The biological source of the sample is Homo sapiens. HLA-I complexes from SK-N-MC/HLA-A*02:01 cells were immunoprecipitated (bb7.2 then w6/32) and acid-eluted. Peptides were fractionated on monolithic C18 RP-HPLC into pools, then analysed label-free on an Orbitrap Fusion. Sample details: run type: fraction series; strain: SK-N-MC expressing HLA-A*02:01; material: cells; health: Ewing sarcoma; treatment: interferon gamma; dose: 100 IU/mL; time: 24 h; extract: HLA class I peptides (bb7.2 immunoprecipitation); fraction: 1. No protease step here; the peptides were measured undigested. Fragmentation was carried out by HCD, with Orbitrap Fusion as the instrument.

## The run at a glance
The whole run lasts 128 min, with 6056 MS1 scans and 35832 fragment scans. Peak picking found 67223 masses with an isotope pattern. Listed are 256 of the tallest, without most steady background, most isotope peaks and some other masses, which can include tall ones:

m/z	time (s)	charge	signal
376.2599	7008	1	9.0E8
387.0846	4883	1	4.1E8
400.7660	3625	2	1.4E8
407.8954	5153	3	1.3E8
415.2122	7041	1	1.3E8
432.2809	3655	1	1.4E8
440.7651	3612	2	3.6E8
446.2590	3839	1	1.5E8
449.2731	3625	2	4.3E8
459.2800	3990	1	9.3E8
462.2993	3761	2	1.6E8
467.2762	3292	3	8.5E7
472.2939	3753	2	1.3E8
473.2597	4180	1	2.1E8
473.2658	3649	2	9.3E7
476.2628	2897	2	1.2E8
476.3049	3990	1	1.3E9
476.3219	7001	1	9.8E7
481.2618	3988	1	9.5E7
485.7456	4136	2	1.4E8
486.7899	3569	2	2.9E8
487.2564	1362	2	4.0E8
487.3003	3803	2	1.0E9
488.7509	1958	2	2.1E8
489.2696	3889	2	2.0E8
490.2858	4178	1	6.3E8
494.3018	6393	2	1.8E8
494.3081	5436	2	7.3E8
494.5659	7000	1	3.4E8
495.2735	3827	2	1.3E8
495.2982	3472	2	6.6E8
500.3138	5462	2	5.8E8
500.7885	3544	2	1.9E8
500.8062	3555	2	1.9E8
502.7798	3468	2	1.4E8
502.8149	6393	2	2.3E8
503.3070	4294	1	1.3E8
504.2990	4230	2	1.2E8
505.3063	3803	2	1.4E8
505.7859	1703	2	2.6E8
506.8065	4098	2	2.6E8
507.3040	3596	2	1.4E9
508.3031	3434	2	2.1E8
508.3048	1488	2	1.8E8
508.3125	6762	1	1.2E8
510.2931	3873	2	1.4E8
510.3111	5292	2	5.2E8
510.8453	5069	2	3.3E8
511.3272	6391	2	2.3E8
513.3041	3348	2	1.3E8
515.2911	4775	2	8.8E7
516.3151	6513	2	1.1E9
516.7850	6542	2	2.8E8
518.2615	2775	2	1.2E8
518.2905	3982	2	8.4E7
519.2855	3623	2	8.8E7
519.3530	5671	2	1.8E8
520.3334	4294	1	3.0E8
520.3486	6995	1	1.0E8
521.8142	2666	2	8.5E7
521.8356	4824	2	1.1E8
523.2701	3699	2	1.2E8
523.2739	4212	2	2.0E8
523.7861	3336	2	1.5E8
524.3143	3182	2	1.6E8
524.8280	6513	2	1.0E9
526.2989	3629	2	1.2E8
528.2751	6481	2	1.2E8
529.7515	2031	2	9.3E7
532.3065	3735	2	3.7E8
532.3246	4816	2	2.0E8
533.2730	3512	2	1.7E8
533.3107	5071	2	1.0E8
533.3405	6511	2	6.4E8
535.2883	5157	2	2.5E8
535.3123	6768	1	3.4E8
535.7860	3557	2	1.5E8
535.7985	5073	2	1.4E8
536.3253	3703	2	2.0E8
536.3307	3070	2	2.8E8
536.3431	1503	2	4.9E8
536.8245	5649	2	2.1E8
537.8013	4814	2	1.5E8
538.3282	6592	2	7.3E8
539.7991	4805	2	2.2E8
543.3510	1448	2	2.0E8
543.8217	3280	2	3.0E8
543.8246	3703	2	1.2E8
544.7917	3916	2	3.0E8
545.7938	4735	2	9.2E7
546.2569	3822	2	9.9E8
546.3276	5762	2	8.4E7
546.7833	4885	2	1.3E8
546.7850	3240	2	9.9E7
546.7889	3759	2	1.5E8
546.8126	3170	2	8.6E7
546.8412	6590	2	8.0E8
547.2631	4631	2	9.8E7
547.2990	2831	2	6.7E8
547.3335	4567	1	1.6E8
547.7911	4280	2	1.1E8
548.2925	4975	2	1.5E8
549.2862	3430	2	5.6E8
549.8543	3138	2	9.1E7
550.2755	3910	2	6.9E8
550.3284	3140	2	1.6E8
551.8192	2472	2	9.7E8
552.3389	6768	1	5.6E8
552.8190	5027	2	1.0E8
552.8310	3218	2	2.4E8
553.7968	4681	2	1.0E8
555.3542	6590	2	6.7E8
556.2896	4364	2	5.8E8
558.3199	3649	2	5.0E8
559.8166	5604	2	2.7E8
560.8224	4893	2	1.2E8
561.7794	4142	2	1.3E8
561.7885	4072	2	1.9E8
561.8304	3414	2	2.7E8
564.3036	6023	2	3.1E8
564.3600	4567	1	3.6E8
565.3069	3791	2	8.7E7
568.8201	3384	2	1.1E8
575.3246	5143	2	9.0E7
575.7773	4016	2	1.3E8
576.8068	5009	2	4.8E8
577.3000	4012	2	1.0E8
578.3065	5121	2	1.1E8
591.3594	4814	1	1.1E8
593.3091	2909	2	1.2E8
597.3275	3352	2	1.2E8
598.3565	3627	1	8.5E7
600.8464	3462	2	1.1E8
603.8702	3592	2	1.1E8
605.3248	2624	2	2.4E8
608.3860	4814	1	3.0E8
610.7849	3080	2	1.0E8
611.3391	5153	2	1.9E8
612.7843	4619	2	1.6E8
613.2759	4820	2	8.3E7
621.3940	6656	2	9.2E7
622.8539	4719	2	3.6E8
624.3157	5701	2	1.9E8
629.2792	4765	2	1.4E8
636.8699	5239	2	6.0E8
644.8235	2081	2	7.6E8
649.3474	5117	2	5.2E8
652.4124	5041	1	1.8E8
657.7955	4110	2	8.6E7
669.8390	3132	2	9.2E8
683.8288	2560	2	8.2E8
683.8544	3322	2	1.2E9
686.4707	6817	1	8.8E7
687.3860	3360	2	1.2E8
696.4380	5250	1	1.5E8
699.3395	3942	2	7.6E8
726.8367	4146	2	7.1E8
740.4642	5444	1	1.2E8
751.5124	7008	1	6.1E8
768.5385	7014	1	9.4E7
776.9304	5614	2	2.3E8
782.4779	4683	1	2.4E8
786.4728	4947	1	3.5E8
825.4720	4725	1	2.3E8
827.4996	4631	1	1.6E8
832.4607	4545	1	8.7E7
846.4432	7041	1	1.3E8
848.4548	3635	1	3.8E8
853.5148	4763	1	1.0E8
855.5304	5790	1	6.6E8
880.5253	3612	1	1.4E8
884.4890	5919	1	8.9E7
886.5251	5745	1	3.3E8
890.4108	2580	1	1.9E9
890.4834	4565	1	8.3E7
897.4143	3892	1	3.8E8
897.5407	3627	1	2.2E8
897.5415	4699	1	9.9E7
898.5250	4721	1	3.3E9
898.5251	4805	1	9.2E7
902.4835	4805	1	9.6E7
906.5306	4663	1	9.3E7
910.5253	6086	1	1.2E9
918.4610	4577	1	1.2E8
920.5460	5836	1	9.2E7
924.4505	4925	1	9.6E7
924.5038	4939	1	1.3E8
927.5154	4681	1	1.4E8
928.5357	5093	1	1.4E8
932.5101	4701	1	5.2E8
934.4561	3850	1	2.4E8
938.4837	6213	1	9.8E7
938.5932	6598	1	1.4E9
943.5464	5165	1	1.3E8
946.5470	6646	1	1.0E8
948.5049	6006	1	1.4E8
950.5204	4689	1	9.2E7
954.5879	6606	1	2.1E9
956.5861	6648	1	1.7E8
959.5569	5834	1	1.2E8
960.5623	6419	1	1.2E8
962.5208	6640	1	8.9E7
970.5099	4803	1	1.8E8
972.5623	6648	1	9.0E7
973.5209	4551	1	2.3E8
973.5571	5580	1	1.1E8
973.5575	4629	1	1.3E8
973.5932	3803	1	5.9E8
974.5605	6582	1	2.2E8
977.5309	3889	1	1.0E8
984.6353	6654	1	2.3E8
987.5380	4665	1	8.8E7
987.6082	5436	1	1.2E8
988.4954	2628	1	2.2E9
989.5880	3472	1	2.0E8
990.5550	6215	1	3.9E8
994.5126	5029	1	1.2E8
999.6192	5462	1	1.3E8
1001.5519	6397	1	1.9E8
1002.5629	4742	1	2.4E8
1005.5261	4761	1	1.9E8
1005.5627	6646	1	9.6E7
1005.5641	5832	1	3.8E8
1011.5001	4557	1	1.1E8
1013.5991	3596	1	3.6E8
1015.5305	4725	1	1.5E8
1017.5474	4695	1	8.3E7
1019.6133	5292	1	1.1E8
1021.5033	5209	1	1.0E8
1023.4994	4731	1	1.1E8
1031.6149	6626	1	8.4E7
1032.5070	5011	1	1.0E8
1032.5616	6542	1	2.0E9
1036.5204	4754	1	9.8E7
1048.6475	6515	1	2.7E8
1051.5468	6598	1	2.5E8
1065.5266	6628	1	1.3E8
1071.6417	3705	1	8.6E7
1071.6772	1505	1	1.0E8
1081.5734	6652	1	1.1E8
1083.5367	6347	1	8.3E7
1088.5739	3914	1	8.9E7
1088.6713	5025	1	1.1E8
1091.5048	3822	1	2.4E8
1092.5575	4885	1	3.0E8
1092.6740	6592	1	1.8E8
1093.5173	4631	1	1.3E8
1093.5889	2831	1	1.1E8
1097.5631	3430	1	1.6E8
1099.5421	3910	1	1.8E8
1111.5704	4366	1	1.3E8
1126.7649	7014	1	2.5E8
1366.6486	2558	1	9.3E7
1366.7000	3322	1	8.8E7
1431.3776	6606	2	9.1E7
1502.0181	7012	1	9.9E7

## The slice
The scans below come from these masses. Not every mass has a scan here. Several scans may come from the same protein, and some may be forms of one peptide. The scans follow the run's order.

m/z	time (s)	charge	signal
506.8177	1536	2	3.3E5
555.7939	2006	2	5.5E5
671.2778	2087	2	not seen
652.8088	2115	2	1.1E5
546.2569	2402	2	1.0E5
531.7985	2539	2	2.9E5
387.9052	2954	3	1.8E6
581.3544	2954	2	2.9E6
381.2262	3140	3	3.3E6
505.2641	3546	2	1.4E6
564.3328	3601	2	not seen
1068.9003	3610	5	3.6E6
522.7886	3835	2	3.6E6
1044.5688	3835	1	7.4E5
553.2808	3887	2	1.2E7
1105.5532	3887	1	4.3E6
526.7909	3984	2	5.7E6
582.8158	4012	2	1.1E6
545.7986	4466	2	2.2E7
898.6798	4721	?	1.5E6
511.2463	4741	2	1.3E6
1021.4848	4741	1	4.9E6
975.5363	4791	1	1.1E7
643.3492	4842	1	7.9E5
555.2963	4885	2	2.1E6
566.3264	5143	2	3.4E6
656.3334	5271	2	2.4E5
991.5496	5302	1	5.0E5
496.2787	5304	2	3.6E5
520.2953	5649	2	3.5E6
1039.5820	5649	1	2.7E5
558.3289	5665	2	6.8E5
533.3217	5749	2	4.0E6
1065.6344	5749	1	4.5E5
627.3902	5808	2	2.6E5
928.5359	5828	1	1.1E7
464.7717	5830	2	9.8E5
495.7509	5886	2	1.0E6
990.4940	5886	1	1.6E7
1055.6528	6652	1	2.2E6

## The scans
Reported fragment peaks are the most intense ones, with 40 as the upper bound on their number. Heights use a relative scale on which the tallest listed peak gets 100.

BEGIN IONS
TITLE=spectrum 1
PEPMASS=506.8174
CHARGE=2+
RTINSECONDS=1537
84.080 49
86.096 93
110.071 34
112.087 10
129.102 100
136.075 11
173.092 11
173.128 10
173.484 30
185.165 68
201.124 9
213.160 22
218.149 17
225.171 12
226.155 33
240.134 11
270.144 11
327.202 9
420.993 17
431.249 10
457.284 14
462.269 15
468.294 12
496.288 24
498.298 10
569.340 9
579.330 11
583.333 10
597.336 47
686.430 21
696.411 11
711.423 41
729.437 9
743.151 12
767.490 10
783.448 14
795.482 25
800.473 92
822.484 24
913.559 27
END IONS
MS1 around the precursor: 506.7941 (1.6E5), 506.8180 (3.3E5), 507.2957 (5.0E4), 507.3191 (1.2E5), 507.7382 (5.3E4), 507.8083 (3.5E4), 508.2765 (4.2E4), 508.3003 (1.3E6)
Peptide matches:
- VLNARIQKA (98%)
Assignments:
y2 218.149
y6 686.430
y7 800.473
y8 913.559
y8++ 457.284
b2 213.160
b3 327.202
b7 795.482
y2-NH3 201.124
y7-NH3 783.448
a2 185.165
a7 767.490
prec-NH3++ 498.298
immonium K-NH3 84.080
immonium L/I 86.096
immonium R-NH3 112.087

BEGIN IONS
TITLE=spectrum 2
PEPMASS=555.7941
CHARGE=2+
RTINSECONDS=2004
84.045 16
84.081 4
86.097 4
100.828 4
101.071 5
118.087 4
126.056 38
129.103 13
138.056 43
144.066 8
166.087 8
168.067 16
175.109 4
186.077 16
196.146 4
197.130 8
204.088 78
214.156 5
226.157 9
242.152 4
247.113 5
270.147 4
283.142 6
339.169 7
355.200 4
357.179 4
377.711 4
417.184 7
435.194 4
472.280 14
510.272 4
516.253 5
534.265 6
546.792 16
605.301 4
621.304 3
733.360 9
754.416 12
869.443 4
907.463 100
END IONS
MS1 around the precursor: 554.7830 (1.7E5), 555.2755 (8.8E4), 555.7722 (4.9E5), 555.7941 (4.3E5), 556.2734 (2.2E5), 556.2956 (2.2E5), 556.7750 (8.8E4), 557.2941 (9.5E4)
Peptide matches:
- QLDPGQPKEV (90%)
Assignments:
y1 118.087
y4 472.280
y7 754.416
y7++ 377.711
y8 869.443
b2 242.152
b3 357.179
b3-H2O 339.169
b6-H2O 621.304
a1 101.071
a2 214.156
prec-H2O++ 546.792
immonium E-H2O 84.045
immonium K-NH3 84.081
immonium L/I 86.097

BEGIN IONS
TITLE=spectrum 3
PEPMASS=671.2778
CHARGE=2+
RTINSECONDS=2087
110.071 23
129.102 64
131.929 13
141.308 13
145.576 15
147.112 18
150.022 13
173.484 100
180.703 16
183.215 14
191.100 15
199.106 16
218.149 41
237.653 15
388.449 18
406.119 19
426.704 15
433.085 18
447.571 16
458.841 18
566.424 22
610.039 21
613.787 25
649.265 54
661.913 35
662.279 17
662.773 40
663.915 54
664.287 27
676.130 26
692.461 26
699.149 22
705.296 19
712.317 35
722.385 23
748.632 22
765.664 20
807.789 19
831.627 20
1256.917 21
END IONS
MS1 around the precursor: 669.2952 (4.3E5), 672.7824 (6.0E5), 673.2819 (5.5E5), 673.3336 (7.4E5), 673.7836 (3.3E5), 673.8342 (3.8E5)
Peptide matches: none found

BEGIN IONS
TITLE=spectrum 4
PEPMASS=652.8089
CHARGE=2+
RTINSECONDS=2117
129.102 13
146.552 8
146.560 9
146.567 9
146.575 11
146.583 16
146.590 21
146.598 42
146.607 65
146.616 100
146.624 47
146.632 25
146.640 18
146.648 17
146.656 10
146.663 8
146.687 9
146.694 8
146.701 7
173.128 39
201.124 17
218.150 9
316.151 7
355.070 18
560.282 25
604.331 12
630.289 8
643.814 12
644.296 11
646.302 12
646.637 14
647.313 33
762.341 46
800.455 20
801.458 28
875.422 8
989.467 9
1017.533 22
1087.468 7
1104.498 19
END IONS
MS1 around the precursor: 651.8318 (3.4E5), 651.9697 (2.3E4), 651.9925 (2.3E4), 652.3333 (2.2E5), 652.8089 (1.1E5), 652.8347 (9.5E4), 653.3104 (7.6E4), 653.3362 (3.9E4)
Peptide matches:
- SLDNLDSPRSNS (99%)
Assignments:
y5 560.282
y6 647.313
y7 762.341
y8 875.422
y9 989.467
y10 1104.498
b2 201.124
b3 316.151
y6-NH3 630.289
y10-NH3 1087.468
a2 173.128
prec-NH3++ 644.296

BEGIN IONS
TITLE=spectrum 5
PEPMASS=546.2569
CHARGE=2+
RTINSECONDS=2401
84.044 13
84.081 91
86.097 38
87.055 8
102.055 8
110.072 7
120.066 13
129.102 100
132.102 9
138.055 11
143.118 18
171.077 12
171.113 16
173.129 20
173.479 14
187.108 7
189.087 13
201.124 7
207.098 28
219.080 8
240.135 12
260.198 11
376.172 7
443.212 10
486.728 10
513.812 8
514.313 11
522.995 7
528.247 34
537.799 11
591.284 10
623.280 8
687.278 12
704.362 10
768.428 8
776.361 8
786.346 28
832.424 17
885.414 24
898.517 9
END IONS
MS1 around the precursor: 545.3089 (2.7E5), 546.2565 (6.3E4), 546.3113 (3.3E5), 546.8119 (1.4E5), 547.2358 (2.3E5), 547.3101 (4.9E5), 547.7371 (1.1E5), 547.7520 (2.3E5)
Peptide matches:
- AM[Oxidation]AGPDGAVVST (90%)
Assignments:
y1 120.066
y2 207.098
b2 219.080
b8 687.278
b9 786.346
b10 885.414
y1-H2O 102.055
y2-H2O 189.087
b8-CH4SO 623.280

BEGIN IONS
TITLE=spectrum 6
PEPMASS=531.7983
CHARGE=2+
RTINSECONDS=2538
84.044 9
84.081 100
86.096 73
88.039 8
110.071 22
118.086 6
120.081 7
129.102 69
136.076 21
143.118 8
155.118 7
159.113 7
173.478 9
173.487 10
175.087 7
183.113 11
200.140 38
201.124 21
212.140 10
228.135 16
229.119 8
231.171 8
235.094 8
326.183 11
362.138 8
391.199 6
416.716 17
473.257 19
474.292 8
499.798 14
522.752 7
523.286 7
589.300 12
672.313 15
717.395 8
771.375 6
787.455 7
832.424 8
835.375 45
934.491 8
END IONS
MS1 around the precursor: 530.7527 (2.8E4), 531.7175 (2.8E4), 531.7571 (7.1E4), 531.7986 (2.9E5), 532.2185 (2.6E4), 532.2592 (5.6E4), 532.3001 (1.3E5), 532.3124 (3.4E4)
Peptide matches:
- KM[Oxidation]DVVKDLV (99%)
Assignments:
y1 118.086
y2 231.171
y4 474.292
y7 787.455
y8 934.491
b5 589.300
b6 717.395
b7 832.424
b7++ 416.716
b8++ 473.257
b2-CH4SO 212.140
prec-CH4SO++ 499.798
prec-NH3++ 523.286
int. M[Oxidation]DV 362.138
immonium K-NH3 84.081
immonium L/I 86.096
immonium D 88.039
Likely co-fragmented peptide: NLYAQM[Oxidation]HGL/2 at m/z 531.76, with b2 228.135, y3 326.183, b3 391.199, y6 672.313, y7 835.375

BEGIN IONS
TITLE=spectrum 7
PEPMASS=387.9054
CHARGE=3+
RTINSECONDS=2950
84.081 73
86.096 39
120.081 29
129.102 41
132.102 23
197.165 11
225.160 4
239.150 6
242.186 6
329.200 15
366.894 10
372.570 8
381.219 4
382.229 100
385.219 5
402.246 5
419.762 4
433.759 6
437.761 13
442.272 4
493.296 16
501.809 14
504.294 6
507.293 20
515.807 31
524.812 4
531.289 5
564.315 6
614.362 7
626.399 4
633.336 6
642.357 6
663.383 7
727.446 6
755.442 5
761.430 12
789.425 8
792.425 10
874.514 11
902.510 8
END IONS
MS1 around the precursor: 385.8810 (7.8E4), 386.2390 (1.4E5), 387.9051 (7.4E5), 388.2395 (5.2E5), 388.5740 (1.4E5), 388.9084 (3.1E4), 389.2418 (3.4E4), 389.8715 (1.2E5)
Peptide matches:
- KLKEVREFL (99%)
Assignments:
y1 132.102
y4 564.315
y5 663.383
y6 792.425
b2 242.186
b7++ 442.272
b8++ 515.807
y7-H2O 902.510
b2-NH3 225.160
b7-NH3++ 433.759
b8-NH3++ 507.293
prec-NH3+++ 382.229
int. EVR 385.219
immonium K-NH3 84.081
immonium L/I 86.096
immonium F 120.081

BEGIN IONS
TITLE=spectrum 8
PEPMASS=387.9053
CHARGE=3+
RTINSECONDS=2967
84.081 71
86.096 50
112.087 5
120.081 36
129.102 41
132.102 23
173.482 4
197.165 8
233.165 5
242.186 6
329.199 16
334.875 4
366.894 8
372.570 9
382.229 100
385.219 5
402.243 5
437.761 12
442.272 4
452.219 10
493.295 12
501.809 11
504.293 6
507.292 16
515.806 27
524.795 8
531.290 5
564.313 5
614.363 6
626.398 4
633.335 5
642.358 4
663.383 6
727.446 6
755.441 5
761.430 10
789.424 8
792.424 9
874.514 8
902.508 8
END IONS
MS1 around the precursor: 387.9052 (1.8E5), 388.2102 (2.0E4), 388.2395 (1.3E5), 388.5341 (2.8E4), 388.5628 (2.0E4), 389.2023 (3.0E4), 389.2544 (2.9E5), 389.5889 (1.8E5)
The same precursor as scan 7 and at about the same time. Shared peaks include scan 7's b2, b7++, b8++, y1, y4, y5 and y6.
Peptide matches:
- KLKEVREFL (99%)
Assignments:
y1 132.102
y4 564.313
y5 663.383
y6 792.424
b2 242.186
b7++ 442.272
b8++ 515.806
y7-H2O 902.508
b8-NH3++ 507.292
prec-NH3+++ 382.229
int. EVR 385.219
immonium K-NH3 84.081
immonium L/I 86.096
immonium R-NH3 112.087
immonium F 120.081

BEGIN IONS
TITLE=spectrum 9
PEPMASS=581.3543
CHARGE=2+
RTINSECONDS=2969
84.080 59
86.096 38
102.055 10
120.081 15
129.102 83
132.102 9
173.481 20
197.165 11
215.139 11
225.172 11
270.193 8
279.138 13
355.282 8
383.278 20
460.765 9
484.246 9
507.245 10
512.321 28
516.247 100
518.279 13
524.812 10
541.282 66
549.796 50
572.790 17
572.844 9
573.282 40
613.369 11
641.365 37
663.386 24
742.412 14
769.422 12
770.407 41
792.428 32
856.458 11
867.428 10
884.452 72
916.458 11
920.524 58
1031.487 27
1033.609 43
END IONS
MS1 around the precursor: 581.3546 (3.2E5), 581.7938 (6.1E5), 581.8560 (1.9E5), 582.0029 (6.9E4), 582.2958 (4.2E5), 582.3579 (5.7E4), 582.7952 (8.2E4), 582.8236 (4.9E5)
The same neutral mass as scan 8, at another charge and at about the same time. Shared peaks include that scan's y1, y5 and y6.
Peptide matches:
- KLKEVREFL (99%)
Assignments:
y1 132.102
y5 663.386
y6 792.428
y7 920.524
y7++ 460.765
y8 1033.609
prec-NH3++ 572.844
immonium K-NH3 84.080
immonium L/I 86.096
immonium E 102.055
immonium F 120.081
Likely co-fragmented peptide: RLIEEENM[Oxidation]L/2 at m/z 581.79, with b2 270.193, y2 279.138, b3 383.278, b4 512.321, b5 641.365, b6 770.407, b7 884.452, b8 1031.487

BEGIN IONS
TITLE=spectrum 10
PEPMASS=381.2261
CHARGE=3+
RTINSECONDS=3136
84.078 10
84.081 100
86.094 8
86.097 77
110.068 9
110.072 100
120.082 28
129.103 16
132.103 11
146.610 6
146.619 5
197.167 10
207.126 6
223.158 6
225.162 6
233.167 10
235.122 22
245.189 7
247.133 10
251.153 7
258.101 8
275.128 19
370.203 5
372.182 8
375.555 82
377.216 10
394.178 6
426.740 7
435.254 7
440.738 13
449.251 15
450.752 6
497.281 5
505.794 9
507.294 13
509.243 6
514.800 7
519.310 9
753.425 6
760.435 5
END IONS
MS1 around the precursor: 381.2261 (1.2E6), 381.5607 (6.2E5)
Peptide matches: unknown

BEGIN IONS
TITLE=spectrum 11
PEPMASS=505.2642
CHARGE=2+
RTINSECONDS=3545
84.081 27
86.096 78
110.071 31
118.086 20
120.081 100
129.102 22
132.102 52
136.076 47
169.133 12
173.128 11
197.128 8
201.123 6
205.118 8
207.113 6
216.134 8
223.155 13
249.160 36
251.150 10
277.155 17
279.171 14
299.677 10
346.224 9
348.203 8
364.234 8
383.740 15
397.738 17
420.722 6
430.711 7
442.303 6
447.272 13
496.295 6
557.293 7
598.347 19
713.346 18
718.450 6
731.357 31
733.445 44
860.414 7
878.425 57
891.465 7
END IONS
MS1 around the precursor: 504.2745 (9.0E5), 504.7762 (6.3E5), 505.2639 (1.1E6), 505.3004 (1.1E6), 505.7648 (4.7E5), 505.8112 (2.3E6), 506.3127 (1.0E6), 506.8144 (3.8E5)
Peptide matches:
- KALEDSSFL (90%)
Assignments:
y1 132.102
y2 279.171
b5 557.293
b7 731.357
b8 878.425
b7-H2O 713.346
b8-H2O 860.414
b8-H2O++ 430.711
immonium K-NH3 84.081
immonium L/I 86.096
immonium F 120.081

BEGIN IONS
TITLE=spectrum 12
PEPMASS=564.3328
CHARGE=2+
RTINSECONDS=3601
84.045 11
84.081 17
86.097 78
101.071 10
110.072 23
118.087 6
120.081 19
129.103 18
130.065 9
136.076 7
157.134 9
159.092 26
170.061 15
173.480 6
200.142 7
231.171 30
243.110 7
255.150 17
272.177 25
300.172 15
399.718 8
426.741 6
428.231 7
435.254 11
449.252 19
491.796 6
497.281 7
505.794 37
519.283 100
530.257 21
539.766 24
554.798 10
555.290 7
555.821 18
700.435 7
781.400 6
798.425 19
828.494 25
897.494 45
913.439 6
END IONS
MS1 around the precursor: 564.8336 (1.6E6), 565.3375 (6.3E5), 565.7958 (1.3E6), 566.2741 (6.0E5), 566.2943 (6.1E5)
Peptide matches:
- WLGANGKVAVI (50%)
- WLGANGKAVVI (15%)
Assignments, assuming the first:
y2 231.171
y7 700.435
y9 828.494
b2 300.172
b4 428.231
b9 897.494
b9++ 449.252
a2 272.177
prec-NH3++ 555.821
int. GAN 243.110
immonium K-NH3 84.081
immonium L/I 86.097
immonium W 159.092

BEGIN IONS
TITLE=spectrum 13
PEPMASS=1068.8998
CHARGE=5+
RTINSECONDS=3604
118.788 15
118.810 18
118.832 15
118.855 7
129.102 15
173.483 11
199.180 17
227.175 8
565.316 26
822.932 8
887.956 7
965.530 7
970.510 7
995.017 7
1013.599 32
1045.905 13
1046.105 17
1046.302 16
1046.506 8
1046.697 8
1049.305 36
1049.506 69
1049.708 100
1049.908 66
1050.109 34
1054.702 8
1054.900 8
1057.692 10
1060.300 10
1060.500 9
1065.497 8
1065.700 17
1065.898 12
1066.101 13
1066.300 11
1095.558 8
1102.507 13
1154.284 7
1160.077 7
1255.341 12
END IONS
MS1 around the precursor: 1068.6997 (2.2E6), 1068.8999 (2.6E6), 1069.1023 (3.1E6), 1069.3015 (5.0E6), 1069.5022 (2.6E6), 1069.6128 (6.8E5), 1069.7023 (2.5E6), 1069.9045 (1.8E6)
Peptide matches: unidentified

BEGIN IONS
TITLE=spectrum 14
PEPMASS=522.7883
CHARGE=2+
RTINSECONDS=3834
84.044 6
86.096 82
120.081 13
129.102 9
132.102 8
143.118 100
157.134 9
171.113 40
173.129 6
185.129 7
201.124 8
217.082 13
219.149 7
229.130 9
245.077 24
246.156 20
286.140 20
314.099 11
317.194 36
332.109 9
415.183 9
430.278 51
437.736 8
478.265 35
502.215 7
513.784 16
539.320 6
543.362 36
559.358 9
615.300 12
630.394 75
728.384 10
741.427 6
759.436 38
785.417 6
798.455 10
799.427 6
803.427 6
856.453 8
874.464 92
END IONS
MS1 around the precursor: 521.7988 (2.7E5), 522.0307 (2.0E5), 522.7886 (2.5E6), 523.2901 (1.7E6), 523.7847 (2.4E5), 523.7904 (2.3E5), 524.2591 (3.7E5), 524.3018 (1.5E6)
Peptide matches:
- GLDESLLARA (99%)
Assignments:
y2 246.156
y3 317.194
y4 430.278
y5 543.362
y6 630.394
y7 759.436
y8 874.464
y8++ 437.736
b2 171.113
b3 286.140
b4 415.183
b5 502.215
b6 615.300
b7 728.384
b8 799.427
b9++ 478.265
y2-NH3 229.130
y7-H2O 741.427
y8-H2O 856.453
a2 143.118
prec-H2O++ 513.784
int. LA-CO 157.134
int. SL-CO 173.129
int. LA 185.129
int. SL 201.124
int. ES 217.082
int. DE 245.077
int. DES-H2O 314.099
int. DES 332.109
immonium E-H2O 84.044
immonium L/I 86.096

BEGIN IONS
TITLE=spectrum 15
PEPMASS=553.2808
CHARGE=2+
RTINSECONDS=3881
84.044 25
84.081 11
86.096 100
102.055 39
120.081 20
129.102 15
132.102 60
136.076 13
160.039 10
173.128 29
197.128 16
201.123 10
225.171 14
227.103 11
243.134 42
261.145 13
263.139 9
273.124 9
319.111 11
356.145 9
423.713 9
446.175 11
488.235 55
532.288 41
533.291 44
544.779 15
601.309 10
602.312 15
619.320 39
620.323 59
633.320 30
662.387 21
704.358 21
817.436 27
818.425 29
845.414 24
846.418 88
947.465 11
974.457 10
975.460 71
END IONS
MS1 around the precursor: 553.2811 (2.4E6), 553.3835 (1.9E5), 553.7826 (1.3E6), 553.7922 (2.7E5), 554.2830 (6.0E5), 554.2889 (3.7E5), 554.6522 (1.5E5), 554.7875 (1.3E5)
Peptide matches:
- RIFDSPEEL (99%)
Assignments:
y1 132.102
y2 261.145
b4 532.288
b5 619.320
b7 845.414
b8 974.457
y2-H2O 243.134
b5-H2O 601.309
int. PEE 356.145
immonium E-H2O 84.044
immonium L/I 86.096
immonium E 102.055
immonium F 120.081

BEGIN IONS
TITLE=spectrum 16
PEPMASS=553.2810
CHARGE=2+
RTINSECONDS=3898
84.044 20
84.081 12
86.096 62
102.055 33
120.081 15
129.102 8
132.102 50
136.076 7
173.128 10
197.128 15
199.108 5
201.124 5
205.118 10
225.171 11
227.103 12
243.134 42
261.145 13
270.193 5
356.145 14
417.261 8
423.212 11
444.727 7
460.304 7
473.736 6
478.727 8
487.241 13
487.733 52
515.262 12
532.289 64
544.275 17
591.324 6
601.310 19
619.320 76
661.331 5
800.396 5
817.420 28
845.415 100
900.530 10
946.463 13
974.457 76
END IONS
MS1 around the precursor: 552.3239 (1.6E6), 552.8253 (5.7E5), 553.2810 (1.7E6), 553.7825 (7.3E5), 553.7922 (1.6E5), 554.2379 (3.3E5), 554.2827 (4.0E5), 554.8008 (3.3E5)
Same precursor as scan 15 and at about the same time. The peaks in common include scan 15's b4, b5, b7, b8, y1 and y2.
Peptide matches:
- RIFDSPEEL (99%)
Assignments:
y1 132.102
y2 261.145
y4 487.241
b2 270.193
b3 417.261
b4 532.289
b5 619.320
b7 845.415
b7++ 423.212
b8 974.457
b8++ 487.733
y2-H2O 243.134
b4-NH3 515.262
b5-H2O 601.310
b8-H2O++ 478.727
a5 591.324
a7 817.420
a8 946.463
prec-H2O++ 544.275
int. PE-CO 199.108
int. PE 227.103
int. PEE 356.145
immonium E-H2O 84.044
immonium L/I 86.096
immonium E 102.055
immonium F 120.081

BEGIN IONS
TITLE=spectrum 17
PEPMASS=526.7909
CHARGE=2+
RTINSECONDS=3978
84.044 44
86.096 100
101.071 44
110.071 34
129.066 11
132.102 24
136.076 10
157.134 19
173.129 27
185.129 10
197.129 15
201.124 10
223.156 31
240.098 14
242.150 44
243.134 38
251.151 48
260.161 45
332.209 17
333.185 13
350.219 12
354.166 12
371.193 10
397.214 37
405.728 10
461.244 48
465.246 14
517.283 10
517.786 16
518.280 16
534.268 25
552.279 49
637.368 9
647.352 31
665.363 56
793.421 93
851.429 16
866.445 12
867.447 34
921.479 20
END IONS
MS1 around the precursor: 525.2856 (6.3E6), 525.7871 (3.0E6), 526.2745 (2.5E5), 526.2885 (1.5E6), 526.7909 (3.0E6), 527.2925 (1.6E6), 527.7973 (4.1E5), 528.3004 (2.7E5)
Peptide matches:
- HLVDSLQQL (99%)
Assignments:
y1 132.102
y2 260.161
b2 251.151
b3 350.219
b4 465.246
b5 552.279
b6 665.363
b6++ 333.185
b7 793.421
b7++ 397.214
b8 921.479
b8++ 461.244
y2-H2O 242.150
y2-NH3 243.134
y3-NH3 371.193
b3-H2O 332.209
b5-H2O 534.268
b6-H2O 647.352
a2 223.156
a6 637.368
prec-H2O++ 517.786
prec-NH3++ 518.280
int. SL-CO 173.129
int. SL 201.124
immonium Q-NH3 84.044
immonium L/I 86.096
immonium Q 101.071
immonium H 110.071

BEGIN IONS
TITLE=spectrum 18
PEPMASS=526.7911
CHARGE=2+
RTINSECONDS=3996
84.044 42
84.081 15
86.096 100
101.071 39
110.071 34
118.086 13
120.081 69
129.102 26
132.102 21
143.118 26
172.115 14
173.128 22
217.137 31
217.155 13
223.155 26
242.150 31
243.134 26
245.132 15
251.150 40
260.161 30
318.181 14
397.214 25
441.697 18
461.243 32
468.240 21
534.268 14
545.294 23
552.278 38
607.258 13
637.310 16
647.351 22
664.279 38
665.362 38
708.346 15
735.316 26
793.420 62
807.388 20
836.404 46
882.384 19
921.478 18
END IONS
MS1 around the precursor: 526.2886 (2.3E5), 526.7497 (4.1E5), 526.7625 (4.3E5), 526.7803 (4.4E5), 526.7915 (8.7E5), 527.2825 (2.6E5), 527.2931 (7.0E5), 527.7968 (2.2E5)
Same precursor as scan 17 and at about the same time. Shared peaks include that scan's b5, b6, b7, b7++, b8, b8++, y1 and y2.
Peptide matches:
- HLVDSLQQL (85%)
- HLDSVLQQL (15%)
Assignments, assuming the first:
y1 132.102
y2 260.161
b2 251.150
b5 552.278
b6 665.362
b7 793.420
b7++ 397.214
b8 921.478
b8++ 461.243
y2-H2O 242.150
y2-NH3 243.134
b5-H2O 534.268
b6-H2O 647.351
a2 223.155
immonium Q-NH3 84.044
immonium L/I 86.096
immonium Q 101.071
immonium H 110.071

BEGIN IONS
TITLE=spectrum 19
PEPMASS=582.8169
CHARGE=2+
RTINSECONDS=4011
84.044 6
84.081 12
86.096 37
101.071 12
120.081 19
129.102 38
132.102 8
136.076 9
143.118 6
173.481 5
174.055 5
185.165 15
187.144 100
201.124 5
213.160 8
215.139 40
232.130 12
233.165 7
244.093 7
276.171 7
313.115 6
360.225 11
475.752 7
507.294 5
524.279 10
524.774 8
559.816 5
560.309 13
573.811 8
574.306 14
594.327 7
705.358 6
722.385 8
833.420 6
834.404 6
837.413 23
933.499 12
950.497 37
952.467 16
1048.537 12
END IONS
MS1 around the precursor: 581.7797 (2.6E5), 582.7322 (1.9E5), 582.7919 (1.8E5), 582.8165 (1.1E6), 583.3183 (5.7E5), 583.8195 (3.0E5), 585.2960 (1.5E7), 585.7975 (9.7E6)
Peptide matches:
- TLLDQSFKNV (99%)
Assignments:
y2 232.130
y3 360.225
y4 507.294
y5 594.327
y6 722.385
y7 837.413
y8 950.497
y8++ 475.752
b2 215.139
b8 933.499
b9++ 524.279
y6-NH3 705.358
a2 187.144
prec-H2O++ 573.811
prec-NH3++ 574.306
int. DQ 244.093
int. FK 276.171
immonium Q-NH3 84.044
immonium K-NH3 84.081
immonium L/I 86.096
immonium Q 101.071
immonium F 120.081

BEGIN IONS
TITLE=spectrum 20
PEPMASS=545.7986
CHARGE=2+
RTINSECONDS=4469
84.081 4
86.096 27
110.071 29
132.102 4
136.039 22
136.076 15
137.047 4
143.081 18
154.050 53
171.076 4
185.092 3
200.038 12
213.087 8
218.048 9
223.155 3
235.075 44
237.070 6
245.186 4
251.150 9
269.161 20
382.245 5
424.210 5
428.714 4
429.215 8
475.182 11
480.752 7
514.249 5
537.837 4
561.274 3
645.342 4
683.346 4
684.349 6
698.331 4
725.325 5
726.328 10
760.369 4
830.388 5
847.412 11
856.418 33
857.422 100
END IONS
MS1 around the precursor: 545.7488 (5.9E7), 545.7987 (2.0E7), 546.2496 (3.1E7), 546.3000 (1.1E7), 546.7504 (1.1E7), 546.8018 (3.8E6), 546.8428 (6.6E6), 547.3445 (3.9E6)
Peptide matches:
- QIQNAQYLL (60%)
Assignments:
y1 132.102
y2 245.186
b6 683.346
immonium L/I 86.096
immonium Y 136.076

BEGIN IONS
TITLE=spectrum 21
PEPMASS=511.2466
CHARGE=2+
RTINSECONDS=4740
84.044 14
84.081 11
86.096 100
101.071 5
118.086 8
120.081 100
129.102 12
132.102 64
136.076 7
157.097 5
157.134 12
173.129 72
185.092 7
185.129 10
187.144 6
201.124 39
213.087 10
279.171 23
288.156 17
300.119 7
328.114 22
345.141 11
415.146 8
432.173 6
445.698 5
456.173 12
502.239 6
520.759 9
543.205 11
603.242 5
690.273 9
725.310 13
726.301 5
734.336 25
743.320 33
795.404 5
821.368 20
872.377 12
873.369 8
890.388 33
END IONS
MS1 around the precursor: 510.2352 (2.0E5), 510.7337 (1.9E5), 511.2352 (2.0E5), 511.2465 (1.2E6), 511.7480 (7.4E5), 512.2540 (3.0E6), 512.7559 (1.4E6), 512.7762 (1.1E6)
Peptide matches:
- SLSPDDQFL (99%)
Assignments:
y1 132.102
y2 279.171
y6 734.336
y7 821.368
b2 201.124
b3 288.156
b7 743.320
b8 890.388
b7-H2O 725.310
b7-NH3 726.301
b8-H2O 872.377
b8-NH3 873.369
a2 173.129
prec-H2O++ 502.239
int. SP-CO 157.097
int. SP 185.092
int. PD 213.087
int. SPD 300.119
int. PDD 328.114
int. SPDD 415.146
int. PDDQ 456.173
int. PDDQF 603.242
immonium Q-NH3 84.044
immonium L/I 86.096
immonium Q 101.071
immonium F 120.081

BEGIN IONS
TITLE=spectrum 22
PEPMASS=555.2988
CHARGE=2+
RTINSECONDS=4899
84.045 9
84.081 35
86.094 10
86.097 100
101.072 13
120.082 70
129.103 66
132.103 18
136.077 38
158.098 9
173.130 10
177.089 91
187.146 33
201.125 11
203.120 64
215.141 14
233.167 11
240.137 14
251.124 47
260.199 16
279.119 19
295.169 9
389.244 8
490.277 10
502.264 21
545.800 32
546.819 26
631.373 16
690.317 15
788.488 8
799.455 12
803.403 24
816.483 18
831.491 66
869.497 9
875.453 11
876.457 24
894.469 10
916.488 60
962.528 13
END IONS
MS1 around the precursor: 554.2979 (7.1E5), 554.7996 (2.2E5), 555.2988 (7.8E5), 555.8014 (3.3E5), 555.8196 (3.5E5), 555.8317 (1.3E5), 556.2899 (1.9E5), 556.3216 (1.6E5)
Peptide matches:
- FMSLLEEKL (99%)
Assignments:
y1 132.103
y2 260.199
y3 389.244
y5 631.373
y7 831.491
y8 962.528
b2 279.119
a2 251.124
immonium E-H2O 84.045
immonium K-NH3 84.081
immonium L/I 86.097
immonium F 120.082

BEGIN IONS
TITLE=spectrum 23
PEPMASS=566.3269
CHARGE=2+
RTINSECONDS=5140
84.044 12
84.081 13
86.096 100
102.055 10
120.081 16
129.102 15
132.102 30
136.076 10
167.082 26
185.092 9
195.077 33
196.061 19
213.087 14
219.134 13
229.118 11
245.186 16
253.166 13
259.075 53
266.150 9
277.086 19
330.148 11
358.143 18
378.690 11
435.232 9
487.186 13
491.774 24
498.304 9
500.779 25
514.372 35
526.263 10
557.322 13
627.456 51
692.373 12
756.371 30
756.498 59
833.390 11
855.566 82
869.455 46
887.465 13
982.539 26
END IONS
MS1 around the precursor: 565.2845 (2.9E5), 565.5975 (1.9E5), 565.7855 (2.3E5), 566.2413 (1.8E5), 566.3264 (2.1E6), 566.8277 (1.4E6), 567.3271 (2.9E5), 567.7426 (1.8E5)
Peptide matches:
- EM[Oxidation]VELRILL (99%)
Assignments:
y1 132.102
y2 245.186
y4 514.372
y5 627.456
y6 756.498
y7 855.566
b2 277.086
b7 887.465
b8++ 500.779
b2-CH4SO 213.087
b2-H2O 259.075
b3-H2O 358.143
b4-H2O 487.186
b6-H2O 756.371
b6-H2O++ 378.690
b7-H2O 869.455
b7-H2O++ 435.232
b8-H2O 982.539
b8-H2O++ 491.774
a1 102.055
prec-H2O++ 557.322
int. VE 229.118
int. VELR 498.304
immonium E-H2O 84.044
immonium L/I 86.096

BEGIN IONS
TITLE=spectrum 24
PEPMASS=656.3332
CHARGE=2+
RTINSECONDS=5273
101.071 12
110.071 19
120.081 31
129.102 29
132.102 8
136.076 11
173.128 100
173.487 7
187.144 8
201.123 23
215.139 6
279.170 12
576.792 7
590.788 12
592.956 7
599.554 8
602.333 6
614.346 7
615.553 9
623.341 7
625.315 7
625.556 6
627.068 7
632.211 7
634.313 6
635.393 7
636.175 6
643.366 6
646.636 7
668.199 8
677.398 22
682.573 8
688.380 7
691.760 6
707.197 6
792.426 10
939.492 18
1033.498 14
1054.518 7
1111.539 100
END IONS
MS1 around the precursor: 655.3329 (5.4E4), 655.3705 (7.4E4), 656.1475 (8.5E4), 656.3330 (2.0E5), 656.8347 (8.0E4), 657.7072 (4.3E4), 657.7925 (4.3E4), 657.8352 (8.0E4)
Peptide matches:
- TVGDFDERIFL (99%)
Assignments:
y1 132.102
y2 279.170
y5 677.398
y6 792.426
y7 939.492
y8 1054.518
y9 1111.539
b2 201.123
b9 1033.498
b10++ 590.788
a2 173.128
immonium F 120.081

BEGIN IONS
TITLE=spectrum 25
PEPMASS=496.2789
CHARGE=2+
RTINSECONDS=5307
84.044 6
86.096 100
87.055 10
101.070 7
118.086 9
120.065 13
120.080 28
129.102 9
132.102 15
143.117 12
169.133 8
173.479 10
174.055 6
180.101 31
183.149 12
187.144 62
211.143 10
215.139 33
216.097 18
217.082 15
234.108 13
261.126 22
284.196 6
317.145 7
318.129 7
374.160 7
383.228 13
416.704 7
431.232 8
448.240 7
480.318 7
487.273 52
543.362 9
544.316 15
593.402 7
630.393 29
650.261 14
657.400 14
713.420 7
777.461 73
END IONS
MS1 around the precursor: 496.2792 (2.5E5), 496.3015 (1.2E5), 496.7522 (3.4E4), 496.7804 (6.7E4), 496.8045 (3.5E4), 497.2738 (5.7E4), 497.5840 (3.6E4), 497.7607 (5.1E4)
Peptide matches:
- LM[Oxidation]LGLLTNT (99%)
Assignments:
y1 120.065
y2 234.108
y4 448.240
b2 261.126
b4 431.232
b5 544.316
b6 657.400
y2-H2O 216.097
y2-NH3 217.082
y3-H2O 317.145
y3-NH3 318.129
y7-H2O 713.420
b5-CH4SO 480.318
b6-CH4SO 593.402
prec-H2O++ 487.273
int. LT-CO 187.144
int. LT 215.139
int. LGL 284.196
immonium L/I 86.096
immonium N 87.055

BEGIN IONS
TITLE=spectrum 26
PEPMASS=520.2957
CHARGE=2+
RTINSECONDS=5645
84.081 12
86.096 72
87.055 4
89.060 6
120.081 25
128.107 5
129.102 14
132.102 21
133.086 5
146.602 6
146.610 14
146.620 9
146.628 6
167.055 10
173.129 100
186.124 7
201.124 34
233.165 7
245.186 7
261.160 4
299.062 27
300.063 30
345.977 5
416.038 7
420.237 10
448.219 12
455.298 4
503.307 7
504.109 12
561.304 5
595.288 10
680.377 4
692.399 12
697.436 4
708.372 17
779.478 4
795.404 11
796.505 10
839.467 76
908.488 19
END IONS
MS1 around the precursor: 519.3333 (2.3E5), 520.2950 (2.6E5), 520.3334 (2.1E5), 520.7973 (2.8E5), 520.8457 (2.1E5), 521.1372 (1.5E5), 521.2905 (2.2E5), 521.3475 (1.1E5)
Peptide matches:
- SIFGKDFLL (99%)
Assignments:
y1 132.102
y2 245.186
y6 692.399
y7 839.467
y7++ 420.237
b2 201.124
b7 795.404
b8 908.488
a2 173.129
int. GK 186.124
int. IF-CO 233.165
int. IF 261.160
int. FGKD 448.219
immonium K-NH3 84.081
immonium L/I 86.096
immonium F 120.081

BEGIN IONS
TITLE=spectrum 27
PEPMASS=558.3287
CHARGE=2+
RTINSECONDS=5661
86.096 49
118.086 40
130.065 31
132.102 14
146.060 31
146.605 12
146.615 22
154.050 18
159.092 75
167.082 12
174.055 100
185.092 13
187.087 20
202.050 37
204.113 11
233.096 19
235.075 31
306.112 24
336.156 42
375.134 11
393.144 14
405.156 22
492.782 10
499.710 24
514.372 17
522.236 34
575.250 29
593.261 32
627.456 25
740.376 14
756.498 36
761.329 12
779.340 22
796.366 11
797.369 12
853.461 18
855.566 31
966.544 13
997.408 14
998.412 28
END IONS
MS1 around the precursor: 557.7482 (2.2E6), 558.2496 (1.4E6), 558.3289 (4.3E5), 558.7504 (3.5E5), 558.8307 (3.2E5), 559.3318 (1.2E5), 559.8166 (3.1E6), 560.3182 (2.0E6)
Compared with scan 23, the neutral mass is about 16.00 Da lighter. Shared peaks include that scan's y1, y4, y5, y6 and y7. Shifted by that mass, divided by the ion's charge: that scan's b8++ to 492.782.
Peptide matches:
- EMVELRILL (99%)
Assignments:
y1 132.102
y4 514.372
y5 627.456
y6 756.498
y7 855.566
b8++ 492.782
b6-H2O 740.376
b7-H2O 853.461
b8-H2O 966.544
a2 233.096
immonium L/I 86.096

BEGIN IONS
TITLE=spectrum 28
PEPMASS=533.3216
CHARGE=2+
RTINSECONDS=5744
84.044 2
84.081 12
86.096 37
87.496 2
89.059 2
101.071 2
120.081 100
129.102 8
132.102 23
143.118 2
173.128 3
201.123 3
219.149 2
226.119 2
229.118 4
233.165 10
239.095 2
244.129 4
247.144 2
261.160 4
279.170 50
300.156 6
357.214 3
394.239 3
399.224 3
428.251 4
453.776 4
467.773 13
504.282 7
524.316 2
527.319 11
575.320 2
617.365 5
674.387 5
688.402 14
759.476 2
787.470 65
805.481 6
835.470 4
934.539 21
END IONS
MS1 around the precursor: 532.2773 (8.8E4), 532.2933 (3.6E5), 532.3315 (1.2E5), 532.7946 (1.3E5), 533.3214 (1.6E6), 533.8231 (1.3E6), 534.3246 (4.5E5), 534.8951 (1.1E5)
Peptide matches:
- FLKDIAVFI (99%)
Assignments:
y1 132.102
y2 279.170
y7 805.481
b2 261.160
b4 504.282
b5 617.365
b6 688.402
b7 787.470
b7++ 394.239
b8 934.539
b8++ 467.773
b4-NH3++ 244.129
a2 233.165
a7 759.476
prec-H2O++ 524.316
int. DI-CO 201.123
int. VF-CO 219.149
int. DI 229.118
int. VF 247.144
int. DIA 300.156
int. LKD 357.214
int. DIAV 399.224
int. KDIA 428.251
immonium K-NH3 84.081
immonium L/I 86.096
immonium F 120.081

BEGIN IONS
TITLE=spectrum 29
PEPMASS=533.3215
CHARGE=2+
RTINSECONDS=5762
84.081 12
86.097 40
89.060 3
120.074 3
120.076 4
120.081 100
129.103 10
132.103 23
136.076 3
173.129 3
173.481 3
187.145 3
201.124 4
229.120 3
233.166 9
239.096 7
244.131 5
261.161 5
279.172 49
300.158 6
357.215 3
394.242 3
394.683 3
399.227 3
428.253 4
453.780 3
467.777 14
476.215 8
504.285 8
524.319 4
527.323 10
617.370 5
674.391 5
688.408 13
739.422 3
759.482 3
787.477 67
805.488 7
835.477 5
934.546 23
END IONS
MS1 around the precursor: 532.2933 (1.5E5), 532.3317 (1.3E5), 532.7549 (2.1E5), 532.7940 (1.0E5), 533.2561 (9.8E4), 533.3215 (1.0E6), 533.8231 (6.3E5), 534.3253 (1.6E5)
Same precursor as scan 28 and at about the same time. The peaks in common include that scan's b6, b7, b7++, b8, b8++, y1, y2 and y7.
Peptide matches:
- FLKDIAVFI (99%)
Assignments:
y1 132.103
y2 279.172
y7 805.488
b2 261.161
b4 504.285
b5 617.370
b6 688.408
b7 787.477
b7++ 394.242
b8 934.546
b8++ 467.777
b4-NH3++ 244.131
a2 233.166
a7 759.482
prec-H2O++ 524.319
int. DI-CO 201.124
int. DI 229.120
int. DIA 300.158
int. LKD 357.215
int. DIAV 399.227
int. KDIA 428.253
immonium K-NH3 84.081
immonium L/I 86.097
immonium F 120.081

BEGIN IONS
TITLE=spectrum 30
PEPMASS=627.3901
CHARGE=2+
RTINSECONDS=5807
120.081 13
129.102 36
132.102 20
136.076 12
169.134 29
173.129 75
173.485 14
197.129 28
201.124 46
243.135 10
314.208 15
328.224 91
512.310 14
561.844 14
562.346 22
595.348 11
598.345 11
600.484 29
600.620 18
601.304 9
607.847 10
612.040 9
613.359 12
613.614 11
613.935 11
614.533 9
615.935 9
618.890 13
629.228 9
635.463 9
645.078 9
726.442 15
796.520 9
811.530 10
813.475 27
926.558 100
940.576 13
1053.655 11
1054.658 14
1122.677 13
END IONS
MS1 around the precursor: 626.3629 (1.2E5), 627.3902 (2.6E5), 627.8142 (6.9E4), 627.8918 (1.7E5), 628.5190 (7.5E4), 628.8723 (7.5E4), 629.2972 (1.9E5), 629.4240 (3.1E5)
Peptide matches:
- SLLEEKLLPVL (99%)
Assignments:
y1 132.102
y3 328.224
y7 811.530
y8 940.576
y9 1053.655
b2 201.124
b3 314.208
b7 813.475
b8 926.558
b9++ 512.310
b10 1122.677
b10++ 561.844
a2 173.129
int. PV-CO 169.134
int. PV 197.129
int. LE 243.135
y9 M+1 1054.658

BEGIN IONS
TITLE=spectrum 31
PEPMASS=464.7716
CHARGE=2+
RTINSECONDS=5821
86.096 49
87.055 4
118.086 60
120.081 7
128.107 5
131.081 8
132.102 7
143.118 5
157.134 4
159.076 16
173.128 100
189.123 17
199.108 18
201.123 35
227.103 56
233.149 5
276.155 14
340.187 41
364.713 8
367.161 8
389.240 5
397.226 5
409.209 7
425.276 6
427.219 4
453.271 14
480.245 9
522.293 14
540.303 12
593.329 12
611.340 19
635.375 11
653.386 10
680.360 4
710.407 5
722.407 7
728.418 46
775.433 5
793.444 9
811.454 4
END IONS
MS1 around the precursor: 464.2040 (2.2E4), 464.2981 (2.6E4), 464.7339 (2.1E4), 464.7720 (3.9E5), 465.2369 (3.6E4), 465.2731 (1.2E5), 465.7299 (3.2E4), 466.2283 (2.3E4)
Peptide matches:
- SIPELLSAV (99%)
Assignments:
y1 118.086
y2 189.123
y3 276.155
y4 389.240
y7 728.418
b2 201.123
b4 427.219
b5 540.303
b6 653.386
b8 811.454
y7-H2O 710.407
b4-H2O 409.209
b5-H2O 522.293
b6-H2O 635.375
b7-H2O 722.407
b8-H2O 793.444
a2 173.128
int. SA-CO 131.081
int. SA 159.076
int. PE-CO 199.108
int. PE 227.103
int. IPE 340.187
int. IPEL 453.271
int. PELLSA 611.340
immonium L/I 86.096

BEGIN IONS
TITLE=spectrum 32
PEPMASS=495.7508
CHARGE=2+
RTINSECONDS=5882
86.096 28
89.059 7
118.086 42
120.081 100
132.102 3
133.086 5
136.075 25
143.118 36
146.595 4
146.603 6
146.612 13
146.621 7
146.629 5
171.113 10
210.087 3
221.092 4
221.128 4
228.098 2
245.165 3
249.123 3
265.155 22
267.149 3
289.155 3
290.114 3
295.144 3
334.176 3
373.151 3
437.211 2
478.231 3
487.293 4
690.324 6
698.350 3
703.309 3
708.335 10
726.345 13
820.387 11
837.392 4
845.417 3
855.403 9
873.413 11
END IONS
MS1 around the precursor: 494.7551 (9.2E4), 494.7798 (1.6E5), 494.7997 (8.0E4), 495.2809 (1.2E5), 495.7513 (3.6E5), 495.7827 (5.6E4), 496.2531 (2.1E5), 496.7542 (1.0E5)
Peptide matches:
- GIYGSTFFV (99%)
Assignments:
y1 118.086
y2 265.155
y7 820.387
b2 171.113
b3 334.176
b5 478.231
b7 726.345
b8 873.413
b7-H2O 708.335
b8-H2O 855.403
a2 143.118
a7 698.350
a8 845.417
int. YG 221.092
int. TF-CO 221.128
int. TF 249.123
int. FF-CO 267.149
int. FF 295.144
immonium L/I 86.096
immonium F 120.081
immonium Y 136.075

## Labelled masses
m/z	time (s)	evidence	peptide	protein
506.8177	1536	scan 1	VLNARIQKA	MFN2
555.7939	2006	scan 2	QLDPGQPKEV	TBC1D32
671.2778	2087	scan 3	no label	-
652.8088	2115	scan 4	SLDNLDSPRSNS	LMO7
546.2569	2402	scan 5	AM[Oxidation]AGPDGAVVST	POU4F2
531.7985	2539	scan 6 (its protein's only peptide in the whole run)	KM[Oxidation]DVVKDLV	SCAI (rests on one peptide)
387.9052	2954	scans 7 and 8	KLKEVREFL	APOL1
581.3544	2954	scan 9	KLKEVREFL	APOL1
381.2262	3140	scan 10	no label	-
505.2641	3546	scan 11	KALEDSSFL	LMO7
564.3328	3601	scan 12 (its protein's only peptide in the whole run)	WLGANGKVAVI (only a guess)	FCGBP, if the peptide is right (rests on one peptide)
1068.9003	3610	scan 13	no label	-
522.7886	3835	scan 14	GLDESLLARA	POU4F2
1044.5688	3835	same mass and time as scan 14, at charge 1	GLDESLLARA	POU4F2
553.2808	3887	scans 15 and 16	RIFDSPEEL	NUP214
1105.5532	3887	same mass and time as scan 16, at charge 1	RIFDSPEEL	NUP214
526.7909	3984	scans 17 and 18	HLVDSLQQL	NUP214
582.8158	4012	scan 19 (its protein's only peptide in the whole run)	TLLDQSFKNV	TIPIN (rests on one peptide)
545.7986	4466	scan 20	QIQNAQYLL (uncertain)	HNRNPK, if the peptide is right
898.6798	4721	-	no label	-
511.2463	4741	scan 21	SLSPDDQFL	DTL
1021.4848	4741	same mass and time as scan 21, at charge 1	SLSPDDQFL	DTL
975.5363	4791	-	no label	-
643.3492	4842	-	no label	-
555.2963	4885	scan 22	FMSLLEEKL	MTX1
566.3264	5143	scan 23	EM[Oxidation]VELRILL	HNRNPK
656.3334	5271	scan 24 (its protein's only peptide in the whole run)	TVGDFDERIFL	RBL1 (rests on one peptide)
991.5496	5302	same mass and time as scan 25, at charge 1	LM[Oxidation]LGLLTNT	MT-CO3
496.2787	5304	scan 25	LM[Oxidation]LGLLTNT	MT-CO3
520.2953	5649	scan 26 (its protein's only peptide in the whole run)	SIFGKDFLL	PRSS23 (rests on one peptide)
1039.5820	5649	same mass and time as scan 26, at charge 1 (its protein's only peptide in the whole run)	SIFGKDFLL	PRSS23 (rests on one peptide)
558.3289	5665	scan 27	EMVELRILL	HNRNPK
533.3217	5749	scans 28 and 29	FLKDIAVFI	NOP9
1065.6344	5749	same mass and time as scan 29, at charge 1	FLKDIAVFI	NOP9
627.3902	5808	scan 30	SLLEEKLLPVL	MTX1
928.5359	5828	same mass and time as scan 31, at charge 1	SIPELLSAV	USP24
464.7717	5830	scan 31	SIPELLSAV	USP24
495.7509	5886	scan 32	GIYGSTFFV	MT-CO3
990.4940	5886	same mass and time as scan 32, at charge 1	GIYGSTFFV	MT-CO3
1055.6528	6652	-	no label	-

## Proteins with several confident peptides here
- Scans 4 and 11: 2 peptides of LIM domain only protein 7 (LMO7, Q8WWI1). These scans cover residues 206-214 and 1510-1521 of its 1683 residues.
- Scans 5 and 14: 2 peptides of POU domain, class 4, transcription factor 2 (POU4F2, Q12837). These scans cover residues 102-111 and 204-215 of its 409 residues.
- Scans 15, 16, 17 and 18: 2 peptides of Nuclear pore complex protein Nup214 (NUP214, P35658). These scans cover residues 26-34 and 877-885 of its 2090 residues.
- Scans 22 and 30: 2 peptides of Metaxin-1 (MTX1, Q13505). These scans cover residues 245-257 of its 466 residues.
- Scans 25 and 32: 2 peptides of Cytochrome c oxidase subunit 3 (MT-CO3, P00414). These scans cover residues 43-51 and 191-199 of its 261 residues.